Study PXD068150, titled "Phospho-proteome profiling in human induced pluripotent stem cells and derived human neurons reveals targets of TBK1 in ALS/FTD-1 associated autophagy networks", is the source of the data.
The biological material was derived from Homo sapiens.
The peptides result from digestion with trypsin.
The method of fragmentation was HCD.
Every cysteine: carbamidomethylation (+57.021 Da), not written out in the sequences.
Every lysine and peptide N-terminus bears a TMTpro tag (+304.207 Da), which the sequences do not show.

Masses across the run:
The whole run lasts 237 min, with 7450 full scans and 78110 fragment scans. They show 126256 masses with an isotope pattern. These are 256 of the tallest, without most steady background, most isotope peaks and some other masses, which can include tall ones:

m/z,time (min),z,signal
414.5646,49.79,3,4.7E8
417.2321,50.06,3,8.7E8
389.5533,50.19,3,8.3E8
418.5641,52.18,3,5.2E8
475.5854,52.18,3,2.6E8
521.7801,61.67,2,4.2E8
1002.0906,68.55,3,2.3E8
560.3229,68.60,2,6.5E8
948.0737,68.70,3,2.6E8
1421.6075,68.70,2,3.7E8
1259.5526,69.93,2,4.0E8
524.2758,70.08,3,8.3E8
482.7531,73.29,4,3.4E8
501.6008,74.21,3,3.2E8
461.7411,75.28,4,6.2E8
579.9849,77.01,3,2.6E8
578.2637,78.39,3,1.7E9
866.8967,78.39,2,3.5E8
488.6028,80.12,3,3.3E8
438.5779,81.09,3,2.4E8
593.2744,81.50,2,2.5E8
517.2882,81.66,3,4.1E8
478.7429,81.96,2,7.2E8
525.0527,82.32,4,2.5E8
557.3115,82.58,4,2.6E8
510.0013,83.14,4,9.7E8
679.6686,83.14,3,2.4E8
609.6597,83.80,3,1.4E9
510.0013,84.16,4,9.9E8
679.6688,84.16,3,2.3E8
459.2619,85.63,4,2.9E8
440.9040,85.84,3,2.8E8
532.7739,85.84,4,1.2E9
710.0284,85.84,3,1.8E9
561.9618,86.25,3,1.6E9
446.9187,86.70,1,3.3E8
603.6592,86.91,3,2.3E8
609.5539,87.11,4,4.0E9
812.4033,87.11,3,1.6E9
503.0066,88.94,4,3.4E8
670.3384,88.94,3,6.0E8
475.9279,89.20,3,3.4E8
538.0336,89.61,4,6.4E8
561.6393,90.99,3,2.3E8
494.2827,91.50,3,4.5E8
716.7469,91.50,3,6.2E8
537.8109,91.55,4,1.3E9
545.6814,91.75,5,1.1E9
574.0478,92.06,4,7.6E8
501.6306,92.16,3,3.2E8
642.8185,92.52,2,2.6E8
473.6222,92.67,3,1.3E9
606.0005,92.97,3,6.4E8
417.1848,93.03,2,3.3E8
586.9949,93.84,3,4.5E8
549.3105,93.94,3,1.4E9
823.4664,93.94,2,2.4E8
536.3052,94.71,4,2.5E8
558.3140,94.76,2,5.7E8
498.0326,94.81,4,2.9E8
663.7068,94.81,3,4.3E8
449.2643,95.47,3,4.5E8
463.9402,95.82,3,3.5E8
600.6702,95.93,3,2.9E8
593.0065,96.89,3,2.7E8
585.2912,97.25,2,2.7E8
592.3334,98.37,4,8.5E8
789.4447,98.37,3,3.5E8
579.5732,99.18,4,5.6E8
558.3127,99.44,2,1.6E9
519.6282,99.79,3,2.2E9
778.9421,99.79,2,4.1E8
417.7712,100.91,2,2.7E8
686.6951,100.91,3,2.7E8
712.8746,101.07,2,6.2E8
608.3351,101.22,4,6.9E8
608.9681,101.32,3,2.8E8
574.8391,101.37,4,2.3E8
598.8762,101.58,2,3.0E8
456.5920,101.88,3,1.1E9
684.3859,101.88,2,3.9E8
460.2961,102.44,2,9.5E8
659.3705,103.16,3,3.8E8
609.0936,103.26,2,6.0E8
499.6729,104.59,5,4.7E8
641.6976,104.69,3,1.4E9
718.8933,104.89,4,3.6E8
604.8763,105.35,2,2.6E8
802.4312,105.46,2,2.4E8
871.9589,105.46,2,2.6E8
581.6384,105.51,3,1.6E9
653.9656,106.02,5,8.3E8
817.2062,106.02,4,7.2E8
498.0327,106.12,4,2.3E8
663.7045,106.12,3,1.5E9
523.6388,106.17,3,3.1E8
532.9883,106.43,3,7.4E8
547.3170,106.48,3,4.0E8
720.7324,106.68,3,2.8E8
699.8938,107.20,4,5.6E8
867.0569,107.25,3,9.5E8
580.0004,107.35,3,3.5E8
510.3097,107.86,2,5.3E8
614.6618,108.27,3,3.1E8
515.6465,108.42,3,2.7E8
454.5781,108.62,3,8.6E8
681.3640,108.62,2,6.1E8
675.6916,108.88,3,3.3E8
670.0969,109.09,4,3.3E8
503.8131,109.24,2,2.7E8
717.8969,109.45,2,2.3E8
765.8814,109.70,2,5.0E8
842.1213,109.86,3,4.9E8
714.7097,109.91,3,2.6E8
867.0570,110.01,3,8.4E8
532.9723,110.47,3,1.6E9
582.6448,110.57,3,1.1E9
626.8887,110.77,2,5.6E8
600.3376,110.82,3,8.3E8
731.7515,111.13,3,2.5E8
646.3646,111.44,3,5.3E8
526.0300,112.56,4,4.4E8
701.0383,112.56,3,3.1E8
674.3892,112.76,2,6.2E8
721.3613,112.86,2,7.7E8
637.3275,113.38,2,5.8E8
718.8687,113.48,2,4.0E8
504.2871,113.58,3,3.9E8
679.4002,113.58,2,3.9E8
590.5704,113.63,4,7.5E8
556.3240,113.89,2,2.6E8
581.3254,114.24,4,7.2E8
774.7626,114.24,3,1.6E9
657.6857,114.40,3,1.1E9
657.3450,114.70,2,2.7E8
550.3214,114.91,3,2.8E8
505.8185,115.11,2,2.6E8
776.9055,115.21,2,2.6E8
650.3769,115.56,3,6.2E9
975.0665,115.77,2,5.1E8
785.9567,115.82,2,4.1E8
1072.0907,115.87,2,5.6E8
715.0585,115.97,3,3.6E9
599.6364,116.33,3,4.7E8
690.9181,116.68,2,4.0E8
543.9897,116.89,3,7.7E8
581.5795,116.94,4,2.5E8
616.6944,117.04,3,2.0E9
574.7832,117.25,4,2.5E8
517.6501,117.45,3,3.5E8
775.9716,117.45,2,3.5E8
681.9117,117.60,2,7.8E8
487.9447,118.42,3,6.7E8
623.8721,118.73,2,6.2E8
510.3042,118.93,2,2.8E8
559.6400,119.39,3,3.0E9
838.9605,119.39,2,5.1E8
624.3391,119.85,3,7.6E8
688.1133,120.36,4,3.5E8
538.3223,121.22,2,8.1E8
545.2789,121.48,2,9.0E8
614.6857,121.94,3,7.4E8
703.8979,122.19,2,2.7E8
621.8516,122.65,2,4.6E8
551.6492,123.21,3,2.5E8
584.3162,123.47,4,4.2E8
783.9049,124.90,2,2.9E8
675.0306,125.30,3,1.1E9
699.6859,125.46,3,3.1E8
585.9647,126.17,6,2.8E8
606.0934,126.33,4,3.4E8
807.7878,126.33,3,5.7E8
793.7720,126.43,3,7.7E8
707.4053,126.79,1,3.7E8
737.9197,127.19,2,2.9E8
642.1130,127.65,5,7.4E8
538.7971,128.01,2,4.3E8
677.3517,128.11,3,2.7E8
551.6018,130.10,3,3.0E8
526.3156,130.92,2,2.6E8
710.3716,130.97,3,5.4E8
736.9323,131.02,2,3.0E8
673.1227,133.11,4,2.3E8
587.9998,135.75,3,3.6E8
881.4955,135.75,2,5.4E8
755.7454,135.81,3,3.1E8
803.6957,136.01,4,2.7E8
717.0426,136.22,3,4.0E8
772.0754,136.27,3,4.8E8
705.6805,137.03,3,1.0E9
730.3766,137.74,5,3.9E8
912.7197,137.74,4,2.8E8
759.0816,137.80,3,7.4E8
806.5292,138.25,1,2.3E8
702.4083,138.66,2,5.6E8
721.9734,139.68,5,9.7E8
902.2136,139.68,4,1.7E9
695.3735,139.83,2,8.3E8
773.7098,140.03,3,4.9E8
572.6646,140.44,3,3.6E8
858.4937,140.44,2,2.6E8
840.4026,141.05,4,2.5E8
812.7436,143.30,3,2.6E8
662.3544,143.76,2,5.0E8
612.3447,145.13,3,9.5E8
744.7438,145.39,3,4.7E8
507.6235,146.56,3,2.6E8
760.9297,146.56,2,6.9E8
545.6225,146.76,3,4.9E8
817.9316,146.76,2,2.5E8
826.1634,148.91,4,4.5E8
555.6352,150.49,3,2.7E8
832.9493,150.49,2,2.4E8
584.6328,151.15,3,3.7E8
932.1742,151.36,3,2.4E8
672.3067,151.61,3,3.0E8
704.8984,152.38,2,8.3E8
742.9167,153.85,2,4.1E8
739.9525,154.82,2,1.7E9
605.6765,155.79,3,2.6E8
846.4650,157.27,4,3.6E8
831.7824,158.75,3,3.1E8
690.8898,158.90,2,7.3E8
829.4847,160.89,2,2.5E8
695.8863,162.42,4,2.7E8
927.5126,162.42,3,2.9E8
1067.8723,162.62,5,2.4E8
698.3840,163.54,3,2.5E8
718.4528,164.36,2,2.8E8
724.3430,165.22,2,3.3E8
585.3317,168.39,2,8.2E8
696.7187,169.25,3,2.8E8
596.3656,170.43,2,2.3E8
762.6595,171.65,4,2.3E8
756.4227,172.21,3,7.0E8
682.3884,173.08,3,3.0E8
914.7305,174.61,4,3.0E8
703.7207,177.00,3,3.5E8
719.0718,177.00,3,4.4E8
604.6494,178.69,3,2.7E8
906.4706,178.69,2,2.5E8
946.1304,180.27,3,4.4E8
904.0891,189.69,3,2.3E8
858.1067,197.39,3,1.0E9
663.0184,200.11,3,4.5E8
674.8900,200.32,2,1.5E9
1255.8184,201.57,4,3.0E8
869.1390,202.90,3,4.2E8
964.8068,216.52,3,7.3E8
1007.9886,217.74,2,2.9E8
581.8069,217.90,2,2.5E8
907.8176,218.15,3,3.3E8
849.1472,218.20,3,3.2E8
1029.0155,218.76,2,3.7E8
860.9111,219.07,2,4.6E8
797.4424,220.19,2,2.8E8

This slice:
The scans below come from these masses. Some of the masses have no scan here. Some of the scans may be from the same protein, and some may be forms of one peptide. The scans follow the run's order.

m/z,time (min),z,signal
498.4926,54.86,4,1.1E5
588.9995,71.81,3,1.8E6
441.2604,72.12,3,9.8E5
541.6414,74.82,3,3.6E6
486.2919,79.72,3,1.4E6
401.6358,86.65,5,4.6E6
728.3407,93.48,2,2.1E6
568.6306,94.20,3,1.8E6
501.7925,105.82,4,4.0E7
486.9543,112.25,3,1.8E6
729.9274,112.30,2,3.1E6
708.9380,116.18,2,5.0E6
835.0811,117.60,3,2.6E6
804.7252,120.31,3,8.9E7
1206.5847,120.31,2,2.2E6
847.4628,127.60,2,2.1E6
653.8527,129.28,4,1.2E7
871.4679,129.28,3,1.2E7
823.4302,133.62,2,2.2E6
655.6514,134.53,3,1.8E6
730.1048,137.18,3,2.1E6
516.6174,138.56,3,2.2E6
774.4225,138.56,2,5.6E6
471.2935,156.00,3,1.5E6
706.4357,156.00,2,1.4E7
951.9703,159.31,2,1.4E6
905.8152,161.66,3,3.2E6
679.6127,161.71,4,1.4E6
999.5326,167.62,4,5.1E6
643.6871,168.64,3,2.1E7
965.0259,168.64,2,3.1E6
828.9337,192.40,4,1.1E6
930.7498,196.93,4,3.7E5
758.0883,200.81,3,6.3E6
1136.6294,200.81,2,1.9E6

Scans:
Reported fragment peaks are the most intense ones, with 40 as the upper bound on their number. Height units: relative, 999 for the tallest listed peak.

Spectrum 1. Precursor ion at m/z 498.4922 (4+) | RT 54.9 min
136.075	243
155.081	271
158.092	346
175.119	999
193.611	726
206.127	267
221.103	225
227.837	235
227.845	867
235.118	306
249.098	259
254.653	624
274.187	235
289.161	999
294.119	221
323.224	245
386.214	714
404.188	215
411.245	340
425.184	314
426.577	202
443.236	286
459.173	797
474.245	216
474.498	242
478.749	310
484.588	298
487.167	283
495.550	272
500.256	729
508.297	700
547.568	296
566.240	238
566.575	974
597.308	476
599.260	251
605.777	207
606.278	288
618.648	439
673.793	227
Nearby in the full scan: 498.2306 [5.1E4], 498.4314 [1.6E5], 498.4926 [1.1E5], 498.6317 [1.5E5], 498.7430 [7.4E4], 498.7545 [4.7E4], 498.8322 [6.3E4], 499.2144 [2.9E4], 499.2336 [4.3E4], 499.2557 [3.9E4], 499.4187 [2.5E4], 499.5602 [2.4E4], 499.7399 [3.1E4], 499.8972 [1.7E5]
Annotated peaks: y1-NH3 (158.092) | y1 (175.119) | y3 2+ (206.127) | y4 2+ (254.653) | y2 (274.187) | y3 (411.245) | y4 (508.297) | b13 3+ (606.278) | b9 2+ (673.793)
Likeliest peptide: GRS[Phospho]PRS[Phospho]PSGHPHVR, toss-up; GRS[Phospho]PRSPS[Phospho]GHPHVR, long shot; GRSPRS[Phospho]PS[Phospho]GHPHVR, long shot
From: Palladin (PALLD, Q8WX93)

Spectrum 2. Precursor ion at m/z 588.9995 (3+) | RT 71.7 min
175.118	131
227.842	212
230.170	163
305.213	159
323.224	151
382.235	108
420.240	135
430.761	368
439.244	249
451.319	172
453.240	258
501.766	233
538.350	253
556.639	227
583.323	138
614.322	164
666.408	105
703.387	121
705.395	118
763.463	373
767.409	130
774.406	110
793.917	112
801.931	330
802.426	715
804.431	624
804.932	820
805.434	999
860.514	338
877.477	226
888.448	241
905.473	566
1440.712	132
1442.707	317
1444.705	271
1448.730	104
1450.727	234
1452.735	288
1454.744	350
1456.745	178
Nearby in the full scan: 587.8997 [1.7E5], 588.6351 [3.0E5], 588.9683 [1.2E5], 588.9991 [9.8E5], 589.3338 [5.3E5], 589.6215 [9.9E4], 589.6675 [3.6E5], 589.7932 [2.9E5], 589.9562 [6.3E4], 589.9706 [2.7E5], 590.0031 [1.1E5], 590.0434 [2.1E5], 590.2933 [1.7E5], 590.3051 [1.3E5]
Annotated peaks: cleaved tag (305.213) | y4 2+ (382.235) | b1 (420.240) | y5 2+ (430.761) | y1 (451.319) | b5 2+ (453.240) | b6 2+ (501.766) | y2 (538.350) | parent-NH3 3+ (583.323) | b8 2+ (614.322) | y3 (666.408) | y4 (763.463) | b4-NH3 (774.406) | y5 (860.514) | a5 (877.477) | b5-NH3 (888.448) | b5 (905.473)
Likeliest peptide: DRSQNPPQSK, near certain
From: CUGBP Elav-like family member 1 (CELF1, Q92879) (or a close relative)

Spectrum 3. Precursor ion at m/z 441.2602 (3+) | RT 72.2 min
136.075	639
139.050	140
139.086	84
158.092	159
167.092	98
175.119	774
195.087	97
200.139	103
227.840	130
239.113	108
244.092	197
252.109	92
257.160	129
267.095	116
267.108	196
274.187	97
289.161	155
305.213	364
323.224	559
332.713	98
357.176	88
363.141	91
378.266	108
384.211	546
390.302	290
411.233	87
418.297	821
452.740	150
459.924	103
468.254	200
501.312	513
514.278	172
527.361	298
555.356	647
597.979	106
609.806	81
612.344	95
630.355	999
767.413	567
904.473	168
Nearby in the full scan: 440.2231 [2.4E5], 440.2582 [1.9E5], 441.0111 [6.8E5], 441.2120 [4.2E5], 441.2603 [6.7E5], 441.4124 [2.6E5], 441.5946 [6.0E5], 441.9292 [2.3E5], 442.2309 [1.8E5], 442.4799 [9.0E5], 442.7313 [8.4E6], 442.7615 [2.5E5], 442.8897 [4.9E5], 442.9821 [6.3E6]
Annotated peaks: y1-NH3 (158.092) | y1 (175.119) | int(HE-CO) (239.113) | int(EN) (244.092) | y2-NH3 (257.160) | int(HE) (267.108) | y2 (274.187) | cleaved tag (305.213) | int(ENI) (357.176) | y6 2+ (384.211) | a1 (390.302) | b4 2+ (411.233) | b1 (418.297) | y7 2+ (452.740) | b5 2+ (468.254) | y4 (501.312) | a2 (527.361) | b2 (555.356) | y5-H2O (612.344) | y5 (630.355) | y6 (767.413) | y7 (904.473)
Likeliest peptide: LHHENIVR, near certain
From: eIF-2-alpha kinase GCN2 (EIF2AK4, Q9P2K8)

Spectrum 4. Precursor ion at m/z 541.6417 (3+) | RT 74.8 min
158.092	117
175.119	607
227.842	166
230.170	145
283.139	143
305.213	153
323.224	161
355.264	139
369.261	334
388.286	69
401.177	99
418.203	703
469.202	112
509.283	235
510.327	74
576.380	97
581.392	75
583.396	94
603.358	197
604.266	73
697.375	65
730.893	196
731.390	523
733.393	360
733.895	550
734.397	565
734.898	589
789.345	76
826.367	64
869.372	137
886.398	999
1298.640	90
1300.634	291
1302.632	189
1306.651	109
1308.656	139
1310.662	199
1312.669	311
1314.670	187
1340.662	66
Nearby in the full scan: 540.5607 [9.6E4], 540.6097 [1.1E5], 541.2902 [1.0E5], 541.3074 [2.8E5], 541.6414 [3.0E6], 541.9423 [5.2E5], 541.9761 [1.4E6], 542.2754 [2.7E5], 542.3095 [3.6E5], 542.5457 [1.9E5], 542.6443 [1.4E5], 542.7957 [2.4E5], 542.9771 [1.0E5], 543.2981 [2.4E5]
Annotated peaks: y1-NH3 (158.092) | y1 (175.119) | int(PGQ) (283.139) | cleaved tag (305.213) | b1 2+ (369.261) | y3-NH3 (401.177) | y3 (418.203) | int(PGQAD) (469.202) | b4 2+ (510.327) | b6 2+ (603.358) | y5 (604.266) | y7 (789.345) | y8-NH3 (869.372) | y8 (886.398)
Likeliest peptide: KPGQADNER, near certain
From: Midasin (MDN1, Q9NU22)

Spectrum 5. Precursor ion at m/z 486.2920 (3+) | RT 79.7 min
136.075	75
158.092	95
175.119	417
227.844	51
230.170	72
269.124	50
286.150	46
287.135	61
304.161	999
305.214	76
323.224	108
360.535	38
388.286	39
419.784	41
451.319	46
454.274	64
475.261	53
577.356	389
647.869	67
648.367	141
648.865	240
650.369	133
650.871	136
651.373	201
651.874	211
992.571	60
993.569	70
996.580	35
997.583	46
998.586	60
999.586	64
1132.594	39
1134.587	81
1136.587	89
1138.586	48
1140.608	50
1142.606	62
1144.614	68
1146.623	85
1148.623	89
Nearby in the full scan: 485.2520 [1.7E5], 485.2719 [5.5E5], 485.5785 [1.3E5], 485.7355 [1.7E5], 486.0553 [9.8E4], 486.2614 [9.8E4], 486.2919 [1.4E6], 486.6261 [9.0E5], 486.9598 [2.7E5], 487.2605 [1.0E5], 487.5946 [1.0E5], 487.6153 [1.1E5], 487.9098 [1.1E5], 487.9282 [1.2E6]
Annotated peaks: y1-NH3 (158.092) | y1 (175.119) | y2-H2O (286.150) | y2-NH3 (287.135) | y2 (304.161) | cleaved tag (305.214) | b2 2+ (419.784) | b5 2+ (577.356)
Likeliest peptide: TKVTDER, very likely
From: eIF-2-alpha kinase GCN2 (EIF2AK4, Q9P2K8)

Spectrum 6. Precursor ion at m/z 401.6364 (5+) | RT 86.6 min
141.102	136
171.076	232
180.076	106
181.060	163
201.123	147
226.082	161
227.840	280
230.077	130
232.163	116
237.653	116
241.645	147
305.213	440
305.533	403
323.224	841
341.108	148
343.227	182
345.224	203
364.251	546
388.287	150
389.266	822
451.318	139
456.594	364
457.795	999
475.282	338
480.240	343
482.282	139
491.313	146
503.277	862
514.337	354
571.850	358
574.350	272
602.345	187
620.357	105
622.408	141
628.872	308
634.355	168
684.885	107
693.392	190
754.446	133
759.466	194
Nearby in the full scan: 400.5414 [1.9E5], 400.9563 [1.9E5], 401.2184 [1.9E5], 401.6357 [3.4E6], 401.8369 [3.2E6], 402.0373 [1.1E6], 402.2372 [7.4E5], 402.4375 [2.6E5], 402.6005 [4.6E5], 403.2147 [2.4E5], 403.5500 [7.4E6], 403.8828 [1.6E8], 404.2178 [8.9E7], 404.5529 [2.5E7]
Annotated peaks: int(ND) (230.077) | cleaved tag (305.213) | y5 3+ (305.533) | y6 3+ (343.227) | y4 2+ (389.266) | y1 (451.318) | y5 2+ (457.795) | b2-NH3 (503.277) | y6 2+ (514.337) | y7 2+ (571.850) | b3-NH3 (602.345) | y8-NH3 2+ (620.357) | y8 2+ (628.872) | y9-NH3 2+ (684.885) | y9 2+ (693.392)
Likeliest peptide: QSVENDIHGLRK, near certain
From: Keratin, type I cytoskeletal 18 (KRT18, P05783) (or a close relative)

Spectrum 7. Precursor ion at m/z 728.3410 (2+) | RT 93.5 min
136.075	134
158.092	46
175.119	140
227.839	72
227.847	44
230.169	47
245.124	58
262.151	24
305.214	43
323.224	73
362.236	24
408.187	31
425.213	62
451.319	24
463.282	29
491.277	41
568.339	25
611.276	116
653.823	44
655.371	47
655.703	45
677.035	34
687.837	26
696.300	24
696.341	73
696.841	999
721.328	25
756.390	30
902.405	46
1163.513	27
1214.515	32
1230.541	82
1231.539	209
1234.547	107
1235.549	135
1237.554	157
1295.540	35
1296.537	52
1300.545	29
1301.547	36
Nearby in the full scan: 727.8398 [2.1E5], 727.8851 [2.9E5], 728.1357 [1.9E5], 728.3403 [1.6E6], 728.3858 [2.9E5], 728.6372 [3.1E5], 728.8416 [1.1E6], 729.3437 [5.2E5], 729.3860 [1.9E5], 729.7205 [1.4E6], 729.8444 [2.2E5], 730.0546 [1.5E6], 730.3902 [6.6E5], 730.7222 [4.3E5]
Annotated peaks: Y immonium (136.075) | y1-NH3 (158.092) | y1 (175.119) | y2-NH3 (245.124) | y2 (262.151) | cleaved tag (305.214) | b1 (362.236) | y3-NH3 (408.187) | y3 (425.213) | a2 (463.282) | b2 (491.277) | parent-CH4SO 2+ (696.341)
Likeliest peptide: GEYTM[Oxidation]EYSR, near certain
From: Elongation factor G, mitochondrial (GFM1, Q96RP9)

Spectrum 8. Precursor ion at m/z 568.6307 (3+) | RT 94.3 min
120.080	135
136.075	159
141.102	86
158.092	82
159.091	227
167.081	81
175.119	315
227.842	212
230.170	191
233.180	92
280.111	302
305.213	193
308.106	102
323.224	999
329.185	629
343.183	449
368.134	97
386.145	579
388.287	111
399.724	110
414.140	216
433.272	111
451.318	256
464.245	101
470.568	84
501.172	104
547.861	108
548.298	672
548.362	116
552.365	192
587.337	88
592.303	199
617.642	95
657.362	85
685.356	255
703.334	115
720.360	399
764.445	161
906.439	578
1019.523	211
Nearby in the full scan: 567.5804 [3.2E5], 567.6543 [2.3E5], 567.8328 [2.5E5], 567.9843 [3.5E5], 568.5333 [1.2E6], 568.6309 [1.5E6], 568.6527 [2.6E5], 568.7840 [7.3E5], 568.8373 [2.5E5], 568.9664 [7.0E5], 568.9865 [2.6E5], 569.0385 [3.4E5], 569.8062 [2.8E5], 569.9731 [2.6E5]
Annotated peaks: y1-NH3 (158.092) | W immonium (159.091) | y1 (175.119) | cleaved tag (305.213) | b3 2+ (343.183) | b4 2+ (399.724) | b1 (433.272) | y4 (464.245) | b2 (548.298) | y5 (592.303) | a3 (657.362) | b3 (685.356) | y6-NH3 (703.334) | y6 (720.360) | y7 (906.439) | y8 (1019.523)
Likeliest peptide: QDHLWQQSTTR, near certain
From: Midasin (MDN1, Q9NU22)

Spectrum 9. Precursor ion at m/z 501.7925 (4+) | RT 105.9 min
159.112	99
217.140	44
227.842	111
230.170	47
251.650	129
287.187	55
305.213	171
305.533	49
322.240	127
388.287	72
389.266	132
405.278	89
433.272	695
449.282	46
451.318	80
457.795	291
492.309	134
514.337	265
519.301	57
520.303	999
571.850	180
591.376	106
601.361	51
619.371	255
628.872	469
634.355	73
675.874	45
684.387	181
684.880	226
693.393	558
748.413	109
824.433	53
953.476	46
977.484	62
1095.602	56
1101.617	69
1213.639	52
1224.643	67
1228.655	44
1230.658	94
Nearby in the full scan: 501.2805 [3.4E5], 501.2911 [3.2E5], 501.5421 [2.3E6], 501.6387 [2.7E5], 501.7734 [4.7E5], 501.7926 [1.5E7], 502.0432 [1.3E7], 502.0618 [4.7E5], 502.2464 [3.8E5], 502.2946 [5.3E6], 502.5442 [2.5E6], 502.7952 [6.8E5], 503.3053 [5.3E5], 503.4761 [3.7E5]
The same neutral mass as scan 6, in a different charge state, but 19 min later. Shared peaks include scan 6's y1, y4 2+, y5 2+, y5 3+, y6 2+, y7 2+, y8 2+ and y9 2+.
Annotated peaks: cleaved tag (305.213) | y5 3+ (305.533) | y4 2+ (389.266) | a1 (405.278) | b1 (433.272) | y5-NH3 2+ (449.282) | y1 (451.318) | y5 2+ (457.795) | a2 (492.309) | y6 2+ (514.337) | b2 (520.303) | y7 2+ (571.850) | a3 (591.376) | b3-H2O (601.361) | b3 (619.371) | y8 2+ (628.872) | y9-H2O 2+ (684.387) | y9-NH3 2+ (684.880) | y9 2+ (693.393) | b4 (748.413) | b6 (977.484)
Likeliest peptide: QSVENDIHGLRK, near certain
From: Keratin, type I cytoskeletal 18 (KRT18, P05783) (or a close relative)

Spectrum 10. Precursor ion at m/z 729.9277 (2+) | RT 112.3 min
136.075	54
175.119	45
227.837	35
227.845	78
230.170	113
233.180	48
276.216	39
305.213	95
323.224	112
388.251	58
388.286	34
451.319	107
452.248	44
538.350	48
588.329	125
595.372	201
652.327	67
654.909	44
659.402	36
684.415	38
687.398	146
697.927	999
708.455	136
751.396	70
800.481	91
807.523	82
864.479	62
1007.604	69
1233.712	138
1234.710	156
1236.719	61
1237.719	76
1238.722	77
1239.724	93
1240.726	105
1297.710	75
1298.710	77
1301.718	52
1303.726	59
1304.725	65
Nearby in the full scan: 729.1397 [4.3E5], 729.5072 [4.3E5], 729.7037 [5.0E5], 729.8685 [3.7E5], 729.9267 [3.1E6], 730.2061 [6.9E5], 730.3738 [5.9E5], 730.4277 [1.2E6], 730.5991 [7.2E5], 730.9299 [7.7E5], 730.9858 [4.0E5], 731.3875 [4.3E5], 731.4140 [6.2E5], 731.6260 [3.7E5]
Annotated peaks: cleaved tag (305.213) | y1 (451.319) | b1 (452.248) | y2 (538.350) | b3-CH4SO (588.329) | y3 (595.372) | b3 (652.327) | b4-CH4SO (687.398) | parent-CH4SO 2+ (697.927) | y4 (708.455) | b4 (751.396) | b5-CH4SO (800.481) | y5 (807.523) | b5 (864.479) | y7 (1007.604)
Likeliest peptide: M[Oxidation]AEVIGSK, near certain
From: Midasin (MDN1, Q9NU22)

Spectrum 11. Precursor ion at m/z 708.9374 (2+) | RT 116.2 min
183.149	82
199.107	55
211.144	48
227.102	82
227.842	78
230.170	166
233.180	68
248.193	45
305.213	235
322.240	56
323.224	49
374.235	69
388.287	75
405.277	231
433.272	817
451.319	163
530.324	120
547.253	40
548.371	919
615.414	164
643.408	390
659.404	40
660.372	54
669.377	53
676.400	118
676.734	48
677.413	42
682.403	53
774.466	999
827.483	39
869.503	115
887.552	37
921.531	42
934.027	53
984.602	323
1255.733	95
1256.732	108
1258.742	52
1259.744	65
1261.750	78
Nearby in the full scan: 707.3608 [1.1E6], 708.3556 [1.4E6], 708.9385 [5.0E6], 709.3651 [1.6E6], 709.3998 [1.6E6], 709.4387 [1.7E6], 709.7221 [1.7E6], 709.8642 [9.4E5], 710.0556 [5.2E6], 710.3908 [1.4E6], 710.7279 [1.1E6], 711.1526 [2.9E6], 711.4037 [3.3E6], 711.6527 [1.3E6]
Annotated peaks: int(PI-CO) (183.149) | int(PE-CO) (199.107) | int(PI) (211.144) | int(PE) (227.102) | cleaved tag (305.213) | a1 (405.277) | b1 (433.272) | y1 (451.319) | b2 (530.324) | y2 (548.371) | a3 (615.414) | b3 (643.408) | y3-H2O (659.404) | y3 (677.413) | y4 (774.466) | b5 (869.503) | y5 (887.552) | y6 (984.602)
Likeliest peptide: QPIPEPK, near certain
From: Midasin (MDN1, Q9NU22)

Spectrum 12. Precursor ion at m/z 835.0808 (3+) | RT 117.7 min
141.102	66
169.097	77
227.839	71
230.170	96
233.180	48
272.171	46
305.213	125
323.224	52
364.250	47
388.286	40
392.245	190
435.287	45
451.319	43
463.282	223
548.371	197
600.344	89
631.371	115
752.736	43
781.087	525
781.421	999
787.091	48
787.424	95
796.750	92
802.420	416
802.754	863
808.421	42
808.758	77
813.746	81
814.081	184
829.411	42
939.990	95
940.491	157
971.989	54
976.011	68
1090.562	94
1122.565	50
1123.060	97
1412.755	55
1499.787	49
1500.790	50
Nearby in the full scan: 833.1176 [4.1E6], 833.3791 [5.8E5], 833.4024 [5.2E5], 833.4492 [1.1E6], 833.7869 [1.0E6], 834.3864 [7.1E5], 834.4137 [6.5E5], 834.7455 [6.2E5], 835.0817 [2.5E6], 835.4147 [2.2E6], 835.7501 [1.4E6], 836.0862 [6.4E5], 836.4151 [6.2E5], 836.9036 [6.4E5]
Annotated peaks: cleaved tag (305.213) | a1 (364.250) | b1 (392.245) | a2 (435.287) | y1 (451.319) | b2 (463.282) | y2 (548.371) | y7 2+ (600.344) | b4 (631.371) | parent-H3PO4 3+ (802.420) | parent-H3PO4 3+ isotope (802.754) | parent-CH4SO 3+ (813.746) | parent-CH4SO 3+ isotope (814.081) | y15-H3PO4 2+ (971.989) | y10-H3PO4 (1412.755) | y11-H3PO4 (1499.787) | y11-H3PO4 isotope (1500.790)
Likeliest peptide: SAPAM[Oxidation]QSSGS[Phospho]FNYARPK, toss-up; SAPAM[Oxidation]QSS[Phospho]GSFNYARPK, long shot; SAPAM[Oxidation]QS[Phospho]SGSFNYARPK, long shot
From: Palladin (PALLD, Q8WX93)

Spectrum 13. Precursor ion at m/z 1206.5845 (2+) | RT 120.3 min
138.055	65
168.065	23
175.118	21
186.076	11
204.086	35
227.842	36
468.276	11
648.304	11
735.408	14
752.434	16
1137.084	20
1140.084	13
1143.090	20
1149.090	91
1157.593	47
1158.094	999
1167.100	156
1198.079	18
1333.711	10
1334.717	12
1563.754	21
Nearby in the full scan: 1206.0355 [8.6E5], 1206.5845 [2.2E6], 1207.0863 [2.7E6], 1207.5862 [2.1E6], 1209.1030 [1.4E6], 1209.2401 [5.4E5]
Annotated peaks: y1 (175.118) | b1 (468.276) | y8 (648.304) | b4-NH3 (735.408) | b4 (752.434) | parent-H3PO4 2+ (1157.593) | parent-NH3 2+ (1198.079) | b11-H3PO4 (1333.711) | b11-H3PO4 isotope (1334.717)
Likeliest peptide: YGARPVSSAAS[Phospho]VYAGAGGSGSR, long shot; YGARPVSS[Phospho]AASVYAGAGGSGSR, long shot; YGARPVS[Phospho]SAASVYAGAGGSGSR, long shot
From: Keratin, type I cytoskeletal 18 (KRT18, P05783) (or a close relative), if the peptide is right

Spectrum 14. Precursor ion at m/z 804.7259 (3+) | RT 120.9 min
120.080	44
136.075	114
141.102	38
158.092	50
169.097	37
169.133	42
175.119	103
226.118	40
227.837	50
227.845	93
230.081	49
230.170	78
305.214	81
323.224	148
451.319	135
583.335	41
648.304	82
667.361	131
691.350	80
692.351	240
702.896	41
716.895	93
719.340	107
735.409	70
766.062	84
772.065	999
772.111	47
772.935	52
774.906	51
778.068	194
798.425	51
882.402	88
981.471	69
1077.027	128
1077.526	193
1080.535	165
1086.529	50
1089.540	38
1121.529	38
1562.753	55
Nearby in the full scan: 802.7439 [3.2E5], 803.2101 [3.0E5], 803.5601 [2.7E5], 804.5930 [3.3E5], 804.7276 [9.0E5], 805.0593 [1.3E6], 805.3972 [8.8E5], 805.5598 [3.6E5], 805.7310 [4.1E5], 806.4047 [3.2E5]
Annotated peaks: Y immonium (136.075) | y1-NH3 (158.092) | y1 (175.119) | cleaved tag (305.214) | y8 (648.304) | b11-H3PO4 2+ (667.361) | b12-H3PO4 2+ (716.895) | y9 (719.340) | b4-NH3 (735.409) | parent-H3PO4 3+ (772.065) | b13-H3PO4 2+ (798.425) | y10 (882.402) | y11 (981.471) | y13-H3PO4 (1121.529) | y18-H3PO4 (1562.753)
Likeliest peptide: YGARPVSSAAS[Phospho]VYAGAGGSGSR, likely; YGARPVSS[Phospho]AASVYAGAGGSGSR, long shot; YGARPVS[Phospho]SAASVYAGAGGSGSR, long shot
From: Keratin, type I cytoskeletal 18 (KRT18, P05783) (or a close relative)

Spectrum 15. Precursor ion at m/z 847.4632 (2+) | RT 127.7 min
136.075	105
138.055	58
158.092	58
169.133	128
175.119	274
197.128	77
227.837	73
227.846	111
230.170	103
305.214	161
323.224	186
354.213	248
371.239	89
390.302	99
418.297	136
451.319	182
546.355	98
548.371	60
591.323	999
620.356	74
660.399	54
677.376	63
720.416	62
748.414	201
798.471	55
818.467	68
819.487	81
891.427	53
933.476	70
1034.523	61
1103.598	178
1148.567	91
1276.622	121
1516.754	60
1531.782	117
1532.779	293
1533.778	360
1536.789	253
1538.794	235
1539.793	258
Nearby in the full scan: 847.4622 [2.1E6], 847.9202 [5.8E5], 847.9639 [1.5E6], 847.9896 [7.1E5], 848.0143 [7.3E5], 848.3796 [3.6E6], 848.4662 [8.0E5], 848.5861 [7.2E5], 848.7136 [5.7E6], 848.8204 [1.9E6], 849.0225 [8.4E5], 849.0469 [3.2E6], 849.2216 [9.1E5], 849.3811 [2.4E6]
Annotated peaks: Y immonium (136.075) | y1-NH3 (158.092) | int(PV-CO) (169.133) | y1 (175.119) | int(PV) (197.128) | cleaved tag (305.214) | y3-NH3 (354.213) | y3 (371.239) | a1 (390.302) | b1 (418.297) | b2 (546.355) | y5 (591.323) | b3 (660.399) | b5 (818.467) | y9 (933.476) | y10 (1034.523) | b8 (1103.598) | y11 (1148.567) | y12 (1276.622)
Likeliest peptide: LQNTGVADGYPVR, near certain
From: Palladin (PALLD, Q8WX93)

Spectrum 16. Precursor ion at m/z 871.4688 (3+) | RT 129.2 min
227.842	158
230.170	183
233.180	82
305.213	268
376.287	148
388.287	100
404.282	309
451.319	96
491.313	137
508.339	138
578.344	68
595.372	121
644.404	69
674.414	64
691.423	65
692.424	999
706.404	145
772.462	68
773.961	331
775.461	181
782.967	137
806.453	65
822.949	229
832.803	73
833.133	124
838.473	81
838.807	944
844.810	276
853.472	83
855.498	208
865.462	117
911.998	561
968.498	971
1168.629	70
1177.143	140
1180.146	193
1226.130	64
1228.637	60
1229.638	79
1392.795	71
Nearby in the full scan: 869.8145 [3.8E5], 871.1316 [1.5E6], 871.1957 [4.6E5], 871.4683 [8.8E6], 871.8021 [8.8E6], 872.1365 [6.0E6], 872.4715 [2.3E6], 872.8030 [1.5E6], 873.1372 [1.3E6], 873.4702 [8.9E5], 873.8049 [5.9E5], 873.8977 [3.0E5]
Annotated peaks: cleaved tag (305.213) | a1 (376.287) | b1 (404.282) | y1 (451.319) | b2 (491.313) | y2 (508.339) | b3 (578.344) | y3 (595.372) | int(PNK) (644.404) | y4-H2O (674.414) | y4 (692.424) | b4 (706.404) | int(PNKQ) (772.462) | y9-H3PO4 2+ (773.961) | y5-H3PO4 (775.461) | b9 2+ (806.453) | y9 2+ (822.949) | parent-H3PO4 3+ (838.807) | b5 (853.472) | parent-H2O 3+ (865.462) | b11-H3PO4 2+ (911.998) | b6 (968.498)
Likeliest peptide: VSSQFDPNKQT[Phospho]PSGK, near certain
From: Exosome complex component 10 (EXOSC10, Q01780)

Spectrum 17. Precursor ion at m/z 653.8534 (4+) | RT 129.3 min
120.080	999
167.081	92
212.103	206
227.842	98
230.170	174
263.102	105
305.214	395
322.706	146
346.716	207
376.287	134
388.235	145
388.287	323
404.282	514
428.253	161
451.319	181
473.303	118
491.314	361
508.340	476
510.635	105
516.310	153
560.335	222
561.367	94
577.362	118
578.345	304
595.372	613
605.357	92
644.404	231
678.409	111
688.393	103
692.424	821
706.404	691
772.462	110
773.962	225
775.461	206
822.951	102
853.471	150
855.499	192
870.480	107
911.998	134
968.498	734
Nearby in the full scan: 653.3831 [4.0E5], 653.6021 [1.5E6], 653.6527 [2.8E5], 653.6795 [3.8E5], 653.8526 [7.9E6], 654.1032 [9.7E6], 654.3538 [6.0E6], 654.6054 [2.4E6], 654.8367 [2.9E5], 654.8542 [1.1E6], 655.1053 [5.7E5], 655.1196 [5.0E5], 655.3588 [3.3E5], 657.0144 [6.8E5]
Same neutral mass as scan 16, in a different charge state and at about the same time. The peaks in common include scan 16's b4, b5, b6, y1, y2, y3, y4 and y9 2+.
Annotated peaks: F immonium (120.080) | int(PN) (212.103) | int(FD) (263.102) | cleaved tag (305.214) | y4 2+ (346.716) | a1 (376.287) | y5-H3PO4 2+ (388.235) | b1 (404.282) | y1 (451.319) | b2-H2O (473.303) | b2 (491.314) | y2 (508.340) | b3-H2O (560.335) | int(KQ) (561.367) | y3-H2O (577.362) | b3 (578.345) | y3 (595.372) | int(PNK) (644.404) | a4 (678.409) | b4-H2O (688.393) | y4 (692.424) | b4 (706.404) | int(PNKQ) (772.462) | y9-H3PO4 2+ (773.962) | y5-H3PO4 (775.461) | y9 2+ (822.951) | b5 (853.471) | b10 2+ (870.480) | b11-H3PO4 2+ (911.998) | b6 (968.498)
Likeliest peptide: VSSQFDPNKQT[Phospho]PSGK, near certain
From: Exosome complex component 10 (EXOSC10, Q01780)

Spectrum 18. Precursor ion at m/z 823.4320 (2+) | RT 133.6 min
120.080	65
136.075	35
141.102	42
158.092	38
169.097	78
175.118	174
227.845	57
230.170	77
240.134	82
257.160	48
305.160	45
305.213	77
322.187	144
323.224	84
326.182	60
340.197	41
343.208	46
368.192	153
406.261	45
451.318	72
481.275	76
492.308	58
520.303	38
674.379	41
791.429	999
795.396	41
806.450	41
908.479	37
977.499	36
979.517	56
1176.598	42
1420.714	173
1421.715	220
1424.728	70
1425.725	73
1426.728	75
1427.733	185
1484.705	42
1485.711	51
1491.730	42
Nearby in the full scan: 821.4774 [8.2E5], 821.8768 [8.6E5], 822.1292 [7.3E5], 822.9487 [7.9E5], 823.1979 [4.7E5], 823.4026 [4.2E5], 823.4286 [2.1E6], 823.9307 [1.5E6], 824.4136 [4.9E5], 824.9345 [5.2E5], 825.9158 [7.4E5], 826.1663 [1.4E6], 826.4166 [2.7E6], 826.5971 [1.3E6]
Annotated peaks: F immonium (120.080) | y1-NH3 (158.092) | y1 (175.118) | y2-NH3 (305.160) | cleaved tag (305.213) | y2 (322.187) | b1 (406.261) | a2 (492.308) | b2 (520.303) | b4-CH4SO (674.379) | parent-CH4SO 2+ (791.429) | y7 (795.396) | y8 (908.479) | y9 (979.517) | y11-CH4SO (1176.598)
Likeliest peptide: TNM[Oxidation]AISSVAEFR, near certain
From: Midasin (MDN1, Q9NU22)

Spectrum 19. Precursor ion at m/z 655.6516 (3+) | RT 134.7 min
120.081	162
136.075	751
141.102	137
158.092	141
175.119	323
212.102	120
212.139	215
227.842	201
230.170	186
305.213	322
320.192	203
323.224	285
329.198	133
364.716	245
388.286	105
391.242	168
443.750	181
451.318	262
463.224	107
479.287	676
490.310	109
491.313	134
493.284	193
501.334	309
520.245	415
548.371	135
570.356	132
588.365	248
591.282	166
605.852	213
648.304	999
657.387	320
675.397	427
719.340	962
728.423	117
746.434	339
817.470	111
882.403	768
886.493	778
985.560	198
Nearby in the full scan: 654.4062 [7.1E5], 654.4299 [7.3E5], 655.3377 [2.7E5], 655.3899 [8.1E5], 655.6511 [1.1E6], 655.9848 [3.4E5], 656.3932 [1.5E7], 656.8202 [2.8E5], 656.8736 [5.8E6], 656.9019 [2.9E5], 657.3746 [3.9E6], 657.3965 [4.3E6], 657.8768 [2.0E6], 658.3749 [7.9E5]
Annotated peaks: Y immonium (136.075) | y1-NH3 (158.092) | y1 (175.119) | cleaved tag (305.213) | y5 (463.224) | b2 (501.334) | y6 (520.245) | b3-H2O (570.356) | b3 (588.365) | y7 (591.282) | y8 (648.304) | b4-H2O (657.387) | b4 (675.397) | y9 (719.340) | b5-H2O (728.423) | b5 (746.434) | b6 (817.470) | y10 (882.403) | b7-H3PO4 (886.493) | b8-H3PO4 (985.560)
Likeliest peptide: PVSSAAS[Phospho]VYAGAGGSGSR, near certain
From: Keratin, type I cytoskeletal 18 (KRT18, P05783) (or a close relative)

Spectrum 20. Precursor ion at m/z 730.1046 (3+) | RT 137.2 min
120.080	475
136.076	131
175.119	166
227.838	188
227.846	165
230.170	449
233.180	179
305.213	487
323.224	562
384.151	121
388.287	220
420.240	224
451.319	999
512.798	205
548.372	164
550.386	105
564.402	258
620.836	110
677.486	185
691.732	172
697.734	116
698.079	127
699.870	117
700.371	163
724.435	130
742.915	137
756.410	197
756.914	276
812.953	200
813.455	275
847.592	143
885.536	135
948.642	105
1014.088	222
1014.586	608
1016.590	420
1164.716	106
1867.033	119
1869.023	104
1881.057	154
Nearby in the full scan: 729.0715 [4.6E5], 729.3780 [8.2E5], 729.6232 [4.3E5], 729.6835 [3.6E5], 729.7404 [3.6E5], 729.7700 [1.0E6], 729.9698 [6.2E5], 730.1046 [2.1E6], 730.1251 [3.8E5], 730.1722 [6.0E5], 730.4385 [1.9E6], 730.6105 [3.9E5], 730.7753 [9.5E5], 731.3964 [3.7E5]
Annotated peaks: cleaved tag (305.213) | b1 (420.240) | y1 (451.319) | b4 2+ (512.798) | y2 (564.402) | b6 2+ (620.836) | y3 (677.486) | b8 2+ (699.870) | b8 2+ isotope (700.371) | b9 2+ (756.410) | b9 2+ isotope (756.914) | b10 2+ (812.953) | b10 2+ isotope (813.455) | y5 (847.592) | y6 (948.642) | y8 (1164.716)
Likeliest peptide: DGKDSETGLLIK, near certain
From: Midasin (MDN1, Q9NU22)

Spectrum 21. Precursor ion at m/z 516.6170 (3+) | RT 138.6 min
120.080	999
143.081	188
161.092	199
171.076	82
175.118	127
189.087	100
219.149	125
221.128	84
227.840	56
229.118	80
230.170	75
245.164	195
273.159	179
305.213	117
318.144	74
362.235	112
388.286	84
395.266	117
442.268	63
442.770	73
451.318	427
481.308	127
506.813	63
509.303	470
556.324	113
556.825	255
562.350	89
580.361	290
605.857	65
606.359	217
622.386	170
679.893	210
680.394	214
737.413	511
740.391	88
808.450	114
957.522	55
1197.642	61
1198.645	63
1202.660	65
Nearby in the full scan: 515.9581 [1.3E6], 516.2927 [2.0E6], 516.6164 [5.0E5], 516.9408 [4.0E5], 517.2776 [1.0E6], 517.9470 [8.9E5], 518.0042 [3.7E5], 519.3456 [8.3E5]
Annotated peaks: F immonium (120.080) | int(LD) (229.118) | cleaved tag (305.213) | b1 (362.235) | y1 (451.318) | a2 (481.308) | b2 (509.303) | y2-H2O (562.350) | y2 (580.361) | b3 (622.386) | b4 (737.413) | y3 (740.391) | b5 (808.450)
Likeliest peptide: GFLDACEK, near certain
From: Elongation factor G, mitochondrial (GFM1, Q96RP9)

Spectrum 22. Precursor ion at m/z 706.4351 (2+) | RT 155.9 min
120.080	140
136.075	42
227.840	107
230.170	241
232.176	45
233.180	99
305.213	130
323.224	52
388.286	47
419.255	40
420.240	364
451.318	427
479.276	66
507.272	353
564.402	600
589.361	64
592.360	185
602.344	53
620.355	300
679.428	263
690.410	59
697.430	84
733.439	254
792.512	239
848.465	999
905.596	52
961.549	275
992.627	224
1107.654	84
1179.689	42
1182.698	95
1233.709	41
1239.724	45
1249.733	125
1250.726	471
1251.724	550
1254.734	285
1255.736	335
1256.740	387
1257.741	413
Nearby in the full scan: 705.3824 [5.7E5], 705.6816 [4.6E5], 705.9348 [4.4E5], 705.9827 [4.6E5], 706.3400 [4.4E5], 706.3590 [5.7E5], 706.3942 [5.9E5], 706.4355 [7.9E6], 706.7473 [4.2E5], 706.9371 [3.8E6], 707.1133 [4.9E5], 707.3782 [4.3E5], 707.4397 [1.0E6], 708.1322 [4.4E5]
Annotated peaks: cleaved tag (305.213) | b1 (420.240) | y1 (451.318) | a2 (479.276) | b2 (507.272) | y2 (564.402) | a3 (592.360) | b3-H2O (602.344) | b3 (620.355) | y3 (679.428) | parent-H2O 2+ (697.430) | b4 (733.439) | y4 (792.512) | b5 (848.465) | y5 (905.596) | b6 (961.549) | y6 (992.627)
Likeliest peptide: DSILDIK, near certain
From: Midasin (MDN1, Q9NU22)

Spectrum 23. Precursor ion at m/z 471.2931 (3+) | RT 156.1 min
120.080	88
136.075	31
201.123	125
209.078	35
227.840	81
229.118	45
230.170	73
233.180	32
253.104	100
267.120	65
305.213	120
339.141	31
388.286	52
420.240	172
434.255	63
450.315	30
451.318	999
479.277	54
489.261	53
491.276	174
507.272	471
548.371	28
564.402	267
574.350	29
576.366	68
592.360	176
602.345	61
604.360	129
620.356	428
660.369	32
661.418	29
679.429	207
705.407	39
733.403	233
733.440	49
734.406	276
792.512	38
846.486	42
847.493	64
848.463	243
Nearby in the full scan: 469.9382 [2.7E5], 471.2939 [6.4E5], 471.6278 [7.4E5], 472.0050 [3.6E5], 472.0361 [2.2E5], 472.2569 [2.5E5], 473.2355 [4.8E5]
The same neutral mass as scan 22, in a different charge state and at about the same time. The peaks in common include that scan's b2, b3, b4, b5, y1, y2, y3 and y4.
Annotated peaks: int(SI) (201.123) | int(LD) (229.118) | cleaved tag (305.213) | b1 (420.240) | y1 (451.318) | a2 (479.277) | b2-H2O (489.261) | b2 (507.272) | y2 (564.402) | a3 (592.360) | b3-H2O (602.345) | b3 (620.356) | y3-H2O (661.418) | y3 (679.429) | b4 (733.440) | y4 (792.512) | b5 (848.463)
Likeliest peptide: DSILDIK, near certain
From: Midasin (MDN1, Q9NU22)

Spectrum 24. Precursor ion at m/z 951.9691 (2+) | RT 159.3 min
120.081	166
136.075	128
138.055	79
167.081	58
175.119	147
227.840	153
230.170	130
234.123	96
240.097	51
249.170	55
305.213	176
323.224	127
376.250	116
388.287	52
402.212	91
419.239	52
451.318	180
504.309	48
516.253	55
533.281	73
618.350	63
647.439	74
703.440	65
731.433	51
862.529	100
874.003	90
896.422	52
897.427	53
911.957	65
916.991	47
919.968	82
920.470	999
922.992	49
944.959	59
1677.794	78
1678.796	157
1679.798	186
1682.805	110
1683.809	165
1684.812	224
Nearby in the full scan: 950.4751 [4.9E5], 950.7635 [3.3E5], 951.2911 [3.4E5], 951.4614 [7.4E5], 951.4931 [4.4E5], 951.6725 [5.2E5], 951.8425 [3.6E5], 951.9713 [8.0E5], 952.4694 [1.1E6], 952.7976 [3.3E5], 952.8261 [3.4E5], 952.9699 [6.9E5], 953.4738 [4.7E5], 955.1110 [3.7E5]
Annotated peaks: F immonium (120.081) | y1 (175.119) | cleaved tag (305.213) | b1 (376.250) | y3-NH3 (402.212) | y3 (419.239) | b2 (504.309) | y4-NH3 (516.253) | y4 (533.281) | b3 (618.350) | a4 (703.440) | b4 (731.433) | y7 (896.422) | y7 isotope (897.427) | parent-CH4SO 2+ (919.968)
Likeliest peptide: AQNIM[Oxidation]ESFENPFR, near certain
From: Exosome complex component 10 (EXOSC10, Q01780)

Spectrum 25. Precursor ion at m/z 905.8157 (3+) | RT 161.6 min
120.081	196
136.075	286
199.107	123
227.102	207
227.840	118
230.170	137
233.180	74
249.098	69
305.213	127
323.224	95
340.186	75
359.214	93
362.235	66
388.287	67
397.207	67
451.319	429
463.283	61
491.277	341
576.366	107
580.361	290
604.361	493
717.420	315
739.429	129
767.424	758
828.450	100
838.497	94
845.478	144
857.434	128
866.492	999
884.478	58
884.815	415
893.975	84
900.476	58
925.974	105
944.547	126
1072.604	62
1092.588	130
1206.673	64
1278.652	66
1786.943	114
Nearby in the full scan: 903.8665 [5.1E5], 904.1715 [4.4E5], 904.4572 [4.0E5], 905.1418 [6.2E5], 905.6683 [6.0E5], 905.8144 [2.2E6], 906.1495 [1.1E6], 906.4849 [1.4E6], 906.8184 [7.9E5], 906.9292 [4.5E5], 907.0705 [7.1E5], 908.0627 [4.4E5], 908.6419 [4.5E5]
Annotated peaks: F immonium (120.081) | Y immonium (136.075) | int(PE-CO) (199.107) | int(PE) (227.102) | cleaved tag (305.213) | int(PEL) (340.186) | y3 2+ (359.214) | b1 (362.235) | int(PELG) (397.207) | y1 (451.319) | a2 (463.283) | b2 (491.277) | a3 (576.366) | y2 (580.361) | b3 (604.361) | y3 (717.420) | a4 (739.429) | b4 (767.424) | y4-NH3 (828.450) | a5 (838.497) | y4 (845.478) | b5 (866.492) | parent-CH4SO 3+ (884.478) | y5 (944.547) | y6 (1072.604) | b7 (1092.588)
Likeliest peptide: GEIYVPELGM[Oxidation]SFQVQHEK, near certain
From: Midasin (MDN1, Q9NU22)

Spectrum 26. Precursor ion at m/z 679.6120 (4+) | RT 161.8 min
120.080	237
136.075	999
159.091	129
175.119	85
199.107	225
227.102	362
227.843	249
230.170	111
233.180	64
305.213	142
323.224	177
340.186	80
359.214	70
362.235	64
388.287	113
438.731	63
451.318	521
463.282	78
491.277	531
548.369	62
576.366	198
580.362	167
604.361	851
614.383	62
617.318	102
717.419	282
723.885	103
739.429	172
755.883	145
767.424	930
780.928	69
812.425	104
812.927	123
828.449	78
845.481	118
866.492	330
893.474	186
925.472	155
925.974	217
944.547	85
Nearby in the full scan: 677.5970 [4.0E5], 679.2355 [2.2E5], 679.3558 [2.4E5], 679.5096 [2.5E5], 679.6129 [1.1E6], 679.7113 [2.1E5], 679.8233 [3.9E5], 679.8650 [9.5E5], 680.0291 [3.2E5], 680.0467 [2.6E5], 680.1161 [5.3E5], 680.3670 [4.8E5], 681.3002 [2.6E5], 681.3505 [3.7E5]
The same neutral mass as scan 25, in a different charge state and at about the same time. Shared peaks include scan 25's b4, b5, y1, y2, y3, y3 2+, y4 and y5.
Annotated peaks: F immonium (120.080) | Y immonium (136.075) | int(PE-CO) (199.107) | int(PE) (227.102) | cleaved tag (305.213) | int(PEL) (340.186) | y3 2+ (359.214) | b1 (362.235) | y1 (451.318) | a2 (463.282) | b2 (491.277) | a3 (576.366) | y2 (580.362) | b3 (604.361) | y13 3+ (617.318) | y3 (717.419) | y10-CH4SO 2+ (723.885) | a4 (739.429) | y10 2+ (755.883) | b4 (767.424) | y11 2+ (812.425) | y11 2+ isotope (812.927) | y4-NH3 (828.449) | y4 (845.481) | b5 (866.492) | y13-CH4SO 2+ (893.474) | y13 2+ (925.472) | y13 2+ isotope (925.974) | y5 (944.547)
Likeliest peptide: GEIYVPELGM[Oxidation]SFQVQHEK, near certain
From: Midasin (MDN1, Q9NU22)

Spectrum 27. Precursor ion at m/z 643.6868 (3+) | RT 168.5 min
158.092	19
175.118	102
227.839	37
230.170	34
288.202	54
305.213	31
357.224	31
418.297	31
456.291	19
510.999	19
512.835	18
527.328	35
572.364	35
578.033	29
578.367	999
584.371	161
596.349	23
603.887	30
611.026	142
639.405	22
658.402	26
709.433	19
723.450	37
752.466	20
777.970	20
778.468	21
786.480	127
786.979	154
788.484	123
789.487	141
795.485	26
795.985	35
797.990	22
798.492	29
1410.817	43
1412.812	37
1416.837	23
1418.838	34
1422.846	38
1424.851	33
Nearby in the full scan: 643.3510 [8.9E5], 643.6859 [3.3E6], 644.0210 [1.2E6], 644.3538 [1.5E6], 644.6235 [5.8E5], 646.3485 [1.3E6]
Annotated peaks: y1-NH3 (158.092) | y1 (175.118) | y2 (288.202) | cleaved tag (305.213) | y3-H3PO4 (357.224) | b1 (418.297) | y4-H3PO4 (456.291) | b4 2+ (512.835) | y5-H3PO4 (527.328) | b6-H3PO4 2+ (603.887) | parent-H3PO4 3+ (611.026) | b7-H3PO4 2+ (639.405)
Likeliest peptide: LSSKLS[Phospho]AVS[Phospho]LR, very likely
From: Sorting nexin-17 (SNX17, Q15036)

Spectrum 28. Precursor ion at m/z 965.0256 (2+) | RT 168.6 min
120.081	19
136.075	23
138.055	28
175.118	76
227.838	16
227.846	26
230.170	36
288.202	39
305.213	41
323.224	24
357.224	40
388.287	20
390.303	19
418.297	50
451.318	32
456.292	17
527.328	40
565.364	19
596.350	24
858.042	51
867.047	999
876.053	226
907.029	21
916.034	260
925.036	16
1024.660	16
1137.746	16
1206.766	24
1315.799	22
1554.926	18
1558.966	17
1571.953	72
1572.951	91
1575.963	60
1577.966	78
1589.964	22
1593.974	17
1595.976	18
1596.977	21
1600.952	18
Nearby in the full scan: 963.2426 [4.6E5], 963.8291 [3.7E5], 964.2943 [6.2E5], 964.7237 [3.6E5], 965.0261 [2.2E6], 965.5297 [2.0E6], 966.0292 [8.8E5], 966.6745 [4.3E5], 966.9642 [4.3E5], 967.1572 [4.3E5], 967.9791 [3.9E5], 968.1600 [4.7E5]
Same neutral mass as scan 27, at another charge and at about the same time. Shared peaks include that scan's b1, y1 and y2.
Annotated peaks: y1 (175.118) | y2 (288.202) | cleaved tag (305.213) | y3-H3PO4 (357.224) | a1 (390.303) | b1 (418.297) | y4-H3PO4 (456.292) | y5-H3PO4 (527.328) | parent-H3PO4 2+ (916.034) | b4 (1024.660) | b5 (1137.746) | b6-H3PO4 (1206.766)
Likeliest peptide: LSSKLS[Phospho]AVS[Phospho]LR, near certain
From: Sorting nexin-17 (SNX17, Q15036)

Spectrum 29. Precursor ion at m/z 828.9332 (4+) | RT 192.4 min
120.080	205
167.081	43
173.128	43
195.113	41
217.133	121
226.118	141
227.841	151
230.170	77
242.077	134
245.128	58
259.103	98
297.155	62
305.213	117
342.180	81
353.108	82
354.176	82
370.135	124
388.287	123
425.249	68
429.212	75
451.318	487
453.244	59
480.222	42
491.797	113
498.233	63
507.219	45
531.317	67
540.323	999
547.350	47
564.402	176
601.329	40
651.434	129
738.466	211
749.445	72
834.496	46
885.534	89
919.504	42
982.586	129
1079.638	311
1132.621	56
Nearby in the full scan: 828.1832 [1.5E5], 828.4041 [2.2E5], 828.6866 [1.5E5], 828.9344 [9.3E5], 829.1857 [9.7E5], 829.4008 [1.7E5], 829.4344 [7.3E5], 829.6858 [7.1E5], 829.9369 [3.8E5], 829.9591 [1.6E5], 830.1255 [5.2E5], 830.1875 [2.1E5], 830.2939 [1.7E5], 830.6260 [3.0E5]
Annotated peaks: none
Likeliest peptide: not identified

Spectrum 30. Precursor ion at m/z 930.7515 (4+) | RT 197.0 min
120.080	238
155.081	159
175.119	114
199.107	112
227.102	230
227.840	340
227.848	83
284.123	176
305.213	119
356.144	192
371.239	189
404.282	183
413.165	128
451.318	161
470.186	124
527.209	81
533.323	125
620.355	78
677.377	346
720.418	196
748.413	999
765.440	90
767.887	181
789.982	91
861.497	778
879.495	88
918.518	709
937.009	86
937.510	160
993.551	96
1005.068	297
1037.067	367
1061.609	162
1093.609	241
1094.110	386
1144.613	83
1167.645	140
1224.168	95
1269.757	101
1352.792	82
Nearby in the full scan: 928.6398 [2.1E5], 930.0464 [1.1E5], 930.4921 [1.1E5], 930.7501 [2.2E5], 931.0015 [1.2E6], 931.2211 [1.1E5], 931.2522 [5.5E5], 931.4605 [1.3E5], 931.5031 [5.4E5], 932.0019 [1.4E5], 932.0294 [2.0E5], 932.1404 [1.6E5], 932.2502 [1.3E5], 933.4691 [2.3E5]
Annotated peaks: F immonium (120.080) | int(GP) (155.081) | y1 (175.119) | int(PE-CO) (199.107) | int(PE) (227.102) | int(GPE) (284.123) | cleaved tag (305.213) | int(PEE) (356.144) | y3 (371.239) | b1 (404.282) | int(GPEE) (413.165) | int(PEEN) (470.186) | b2 (533.323) | b3 (620.355) | b4 (677.377) | a5 (720.418) | b5 (748.413) | y10 2+ (765.440) | b6 (861.497) | y12 2+ (879.495) | b7 (918.518) | y13 2+ (937.009) | y13 2+ isotope (937.510) | y14 2+ (993.551) | y15-CH4SO 2+ (1005.068) | y15 2+ (1037.067) | y16-CH4SO 2+ (1061.609) | y16 2+ (1093.609) | y16 2+ isotope (1094.110) | b9 (1144.613) | y18 2+ (1224.168) | y8 (1269.757) | y9-CH4SO (1352.792)
Likeliest peptide: VESGALGPEENFLSLDDILM[Oxidation]SHEKLPVR, near certain
From: DNA replication complex GINS protein PSF3 (GINS3, Q9BRX5)

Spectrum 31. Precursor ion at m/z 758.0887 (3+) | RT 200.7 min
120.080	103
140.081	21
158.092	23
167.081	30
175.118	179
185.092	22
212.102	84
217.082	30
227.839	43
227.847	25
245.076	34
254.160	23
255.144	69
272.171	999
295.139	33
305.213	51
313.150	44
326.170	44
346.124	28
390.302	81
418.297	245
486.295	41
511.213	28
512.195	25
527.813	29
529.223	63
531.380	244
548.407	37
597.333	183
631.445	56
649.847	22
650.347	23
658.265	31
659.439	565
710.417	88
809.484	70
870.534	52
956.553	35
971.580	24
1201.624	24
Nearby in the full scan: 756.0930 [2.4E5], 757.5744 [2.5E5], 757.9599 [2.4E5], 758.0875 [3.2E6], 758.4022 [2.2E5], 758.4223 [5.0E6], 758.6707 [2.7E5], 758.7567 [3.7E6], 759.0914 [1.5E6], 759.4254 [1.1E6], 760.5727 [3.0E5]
Annotated peaks: F immonium (120.080) | y1-NH3 (158.092) | y1 (175.118) | int(PN) (212.102) | int(TD) (217.082) | int(DE) (245.076) | y2-H2O (254.160) | y2-NH3 (255.144) | y2 (272.171) | int(PNT-H2O) (295.139) | cleaved tag (305.213) | int(PNT) (313.150) | int(PLD) (326.170) | int(TDE) (346.124) | a1 (390.302) | b1 (418.297) | int(PNTTD) (529.223) | b2 (531.380) | y5 (597.333) | a3 (631.445) | int(PNTTDE) (658.265) | b3 (659.439) | y6 (710.417) | y7 (809.484) | b5 (870.534) | y8 (956.553) | b6 (971.580)
Likeliest peptide: ILQPNTTDEFVIPLDPR, near certain
From: Midasin (MDN1, Q9NU22)

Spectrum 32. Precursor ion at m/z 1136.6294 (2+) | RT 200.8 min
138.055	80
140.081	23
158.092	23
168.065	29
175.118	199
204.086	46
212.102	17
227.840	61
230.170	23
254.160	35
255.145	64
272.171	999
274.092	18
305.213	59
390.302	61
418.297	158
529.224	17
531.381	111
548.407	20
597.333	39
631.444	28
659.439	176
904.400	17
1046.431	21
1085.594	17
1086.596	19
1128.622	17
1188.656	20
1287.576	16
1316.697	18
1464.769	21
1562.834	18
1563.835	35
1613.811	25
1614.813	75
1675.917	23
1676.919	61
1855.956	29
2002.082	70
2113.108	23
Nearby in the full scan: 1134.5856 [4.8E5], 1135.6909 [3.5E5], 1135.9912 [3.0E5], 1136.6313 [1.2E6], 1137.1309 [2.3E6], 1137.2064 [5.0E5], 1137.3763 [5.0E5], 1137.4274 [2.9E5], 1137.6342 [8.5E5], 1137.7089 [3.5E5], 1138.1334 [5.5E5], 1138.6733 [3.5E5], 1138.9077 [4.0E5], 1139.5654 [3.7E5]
Same neutral mass as scan 31, at another charge and at about the same time. Recurring here: scan 31's b1, b2, b3, y1, y2 and y5.
Annotated peaks: y1-NH3 (158.092) | y1 (175.118) | int(PN) (212.102) | y2-H2O (254.160) | y2-NH3 (255.145) | y2 (272.171) | cleaved tag (305.213) | a1 (390.302) | b1 (418.297) | int(PNTTD) (529.224) | b2 (531.381) | y5 (597.333) | a3 (631.444) | b3 (659.439) | y9 (1085.594) | y9 isotope (1086.596) | b9 (1316.697) | b11 (1562.834) | y14 (1613.811) | b12 (1675.917)
Likeliest peptide: ILQPNTTDEFVIPLDPR, near certain
From: Midasin (MDN1, Q9NU22)

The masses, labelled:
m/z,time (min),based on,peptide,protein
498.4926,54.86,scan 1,GRS[Phospho]PRS[Phospho]PSGHPHVR (site uncertain),PALLD
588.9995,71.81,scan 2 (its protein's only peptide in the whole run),DRSQNPPQSK,CELF1 (or a close relative) (rests on one peptide)
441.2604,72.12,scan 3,LHHENIVR,EIF2AK4
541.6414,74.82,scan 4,KPGQADNER,MDN1
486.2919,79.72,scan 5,TKVTDER,EIF2AK4
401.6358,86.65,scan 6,QSVENDIHGLRK,KRT18 (or a close relative)
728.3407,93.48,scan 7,GEYTM[Oxidation]EYSR,GFM1
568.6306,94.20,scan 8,QDHLWQQSTTR,MDN1
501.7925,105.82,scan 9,QSVENDIHGLRK,KRT18 (or a close relative)
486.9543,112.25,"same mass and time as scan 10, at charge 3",M[Oxidation]AEVIGSK,MDN1
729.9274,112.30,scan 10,M[Oxidation]AEVIGSK,MDN1
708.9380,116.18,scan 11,QPIPEPK,MDN1
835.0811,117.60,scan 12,SAPAM[Oxidation]QSSGS[Phospho]FNYARPK (site uncertain),PALLD
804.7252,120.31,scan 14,YGARPVSSAAS[Phospho]VYAGAGGSGSR (site uncertain),KRT18 (or a close relative)
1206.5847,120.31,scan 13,YGARPVSSAAS[Phospho]VYAGAGGSGSR (only a guess),"KRT18 (or a close relative), if the peptide is right"
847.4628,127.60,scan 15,LQNTGVADGYPVR,PALLD
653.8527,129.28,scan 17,VSSQFDPNKQT[Phospho]PSGK,EXOSC10
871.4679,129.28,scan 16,VSSQFDPNKQT[Phospho]PSGK,EXOSC10
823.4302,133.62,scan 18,TNM[Oxidation]AISSVAEFR,MDN1
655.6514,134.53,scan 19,PVSSAAS[Phospho]VYAGAGGSGSR,KRT18 (or a close relative)
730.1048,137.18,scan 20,DGKDSETGLLIK,MDN1
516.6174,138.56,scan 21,GFLDACEK,GFM1
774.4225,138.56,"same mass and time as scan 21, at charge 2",GFLDACEK,GFM1
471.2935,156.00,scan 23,DSILDIK,MDN1
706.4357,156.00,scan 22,DSILDIK,MDN1
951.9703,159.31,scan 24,AQNIM[Oxidation]ESFENPFR,EXOSC10
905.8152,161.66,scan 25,GEIYVPELGM[Oxidation]SFQVQHEK,MDN1
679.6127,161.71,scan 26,GEIYVPELGM[Oxidation]SFQVQHEK,MDN1
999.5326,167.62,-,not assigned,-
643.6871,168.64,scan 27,LSSKLS[Phospho]AVS[Phospho]LR,SNX17
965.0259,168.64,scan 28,LSSKLS[Phospho]AVS[Phospho]LR,SNX17
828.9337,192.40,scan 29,not assigned,-
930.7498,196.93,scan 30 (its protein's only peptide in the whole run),VESGALGPEENFLSLDDILM[Oxidation]SHEKLPVR,GINS3 (rests on one peptide)
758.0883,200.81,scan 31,ILQPNTTDEFVIPLDPR,MDN1
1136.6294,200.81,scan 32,ILQPNTTDEFVIPLDPR,MDN1

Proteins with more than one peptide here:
- Scans 1, 12 and 15: 3 peptides of Palladin (PALLD, Q8WX93). These scans cover residues 719-735, 1099-1112 and 1240-1252 of its 1383 residues.
- Scans 3 and 5: 2 peptides of eIF-2-alpha kinase GCN2 (EIF2AK4, Q9P2K8). These scans cover residues 643-650 and 1492-1498 of its 1649 residues.
- Scans 4, 8, 10, 11, 18, 20, 22, 23, 25, 26, 31 and 32: 9 peptides of Midasin (MDN1, Q9NU22). These scans cover residues 593-600, 779-790, 1025-1031, 1844-1861, 2582-2598, 3117-3128, 4376-4386, 5100-5108 and 5535-5541 of its 5596 residues.
- Scans 6, 9, 14 and 19: 3 peptides of Keratin, type I cytoskeletal 18 (KRT18, P05783). These scans cover residues 24-45 and 176-187 of its 430 residues. Scan 13 may belong here too.
- Scans 7 and 21: 2 peptides of Elongation factor G, mitochondrial (GFM1, Q96RP9). These scans cover residues 589-596 and 711-719 of its 751 residues.
- Scans 16, 17 and 24: 2 peptides of Exosome complex component 10 (EXOSC10, Q01780). These scans cover residues 681-693 and 836-850 of its 885 residues.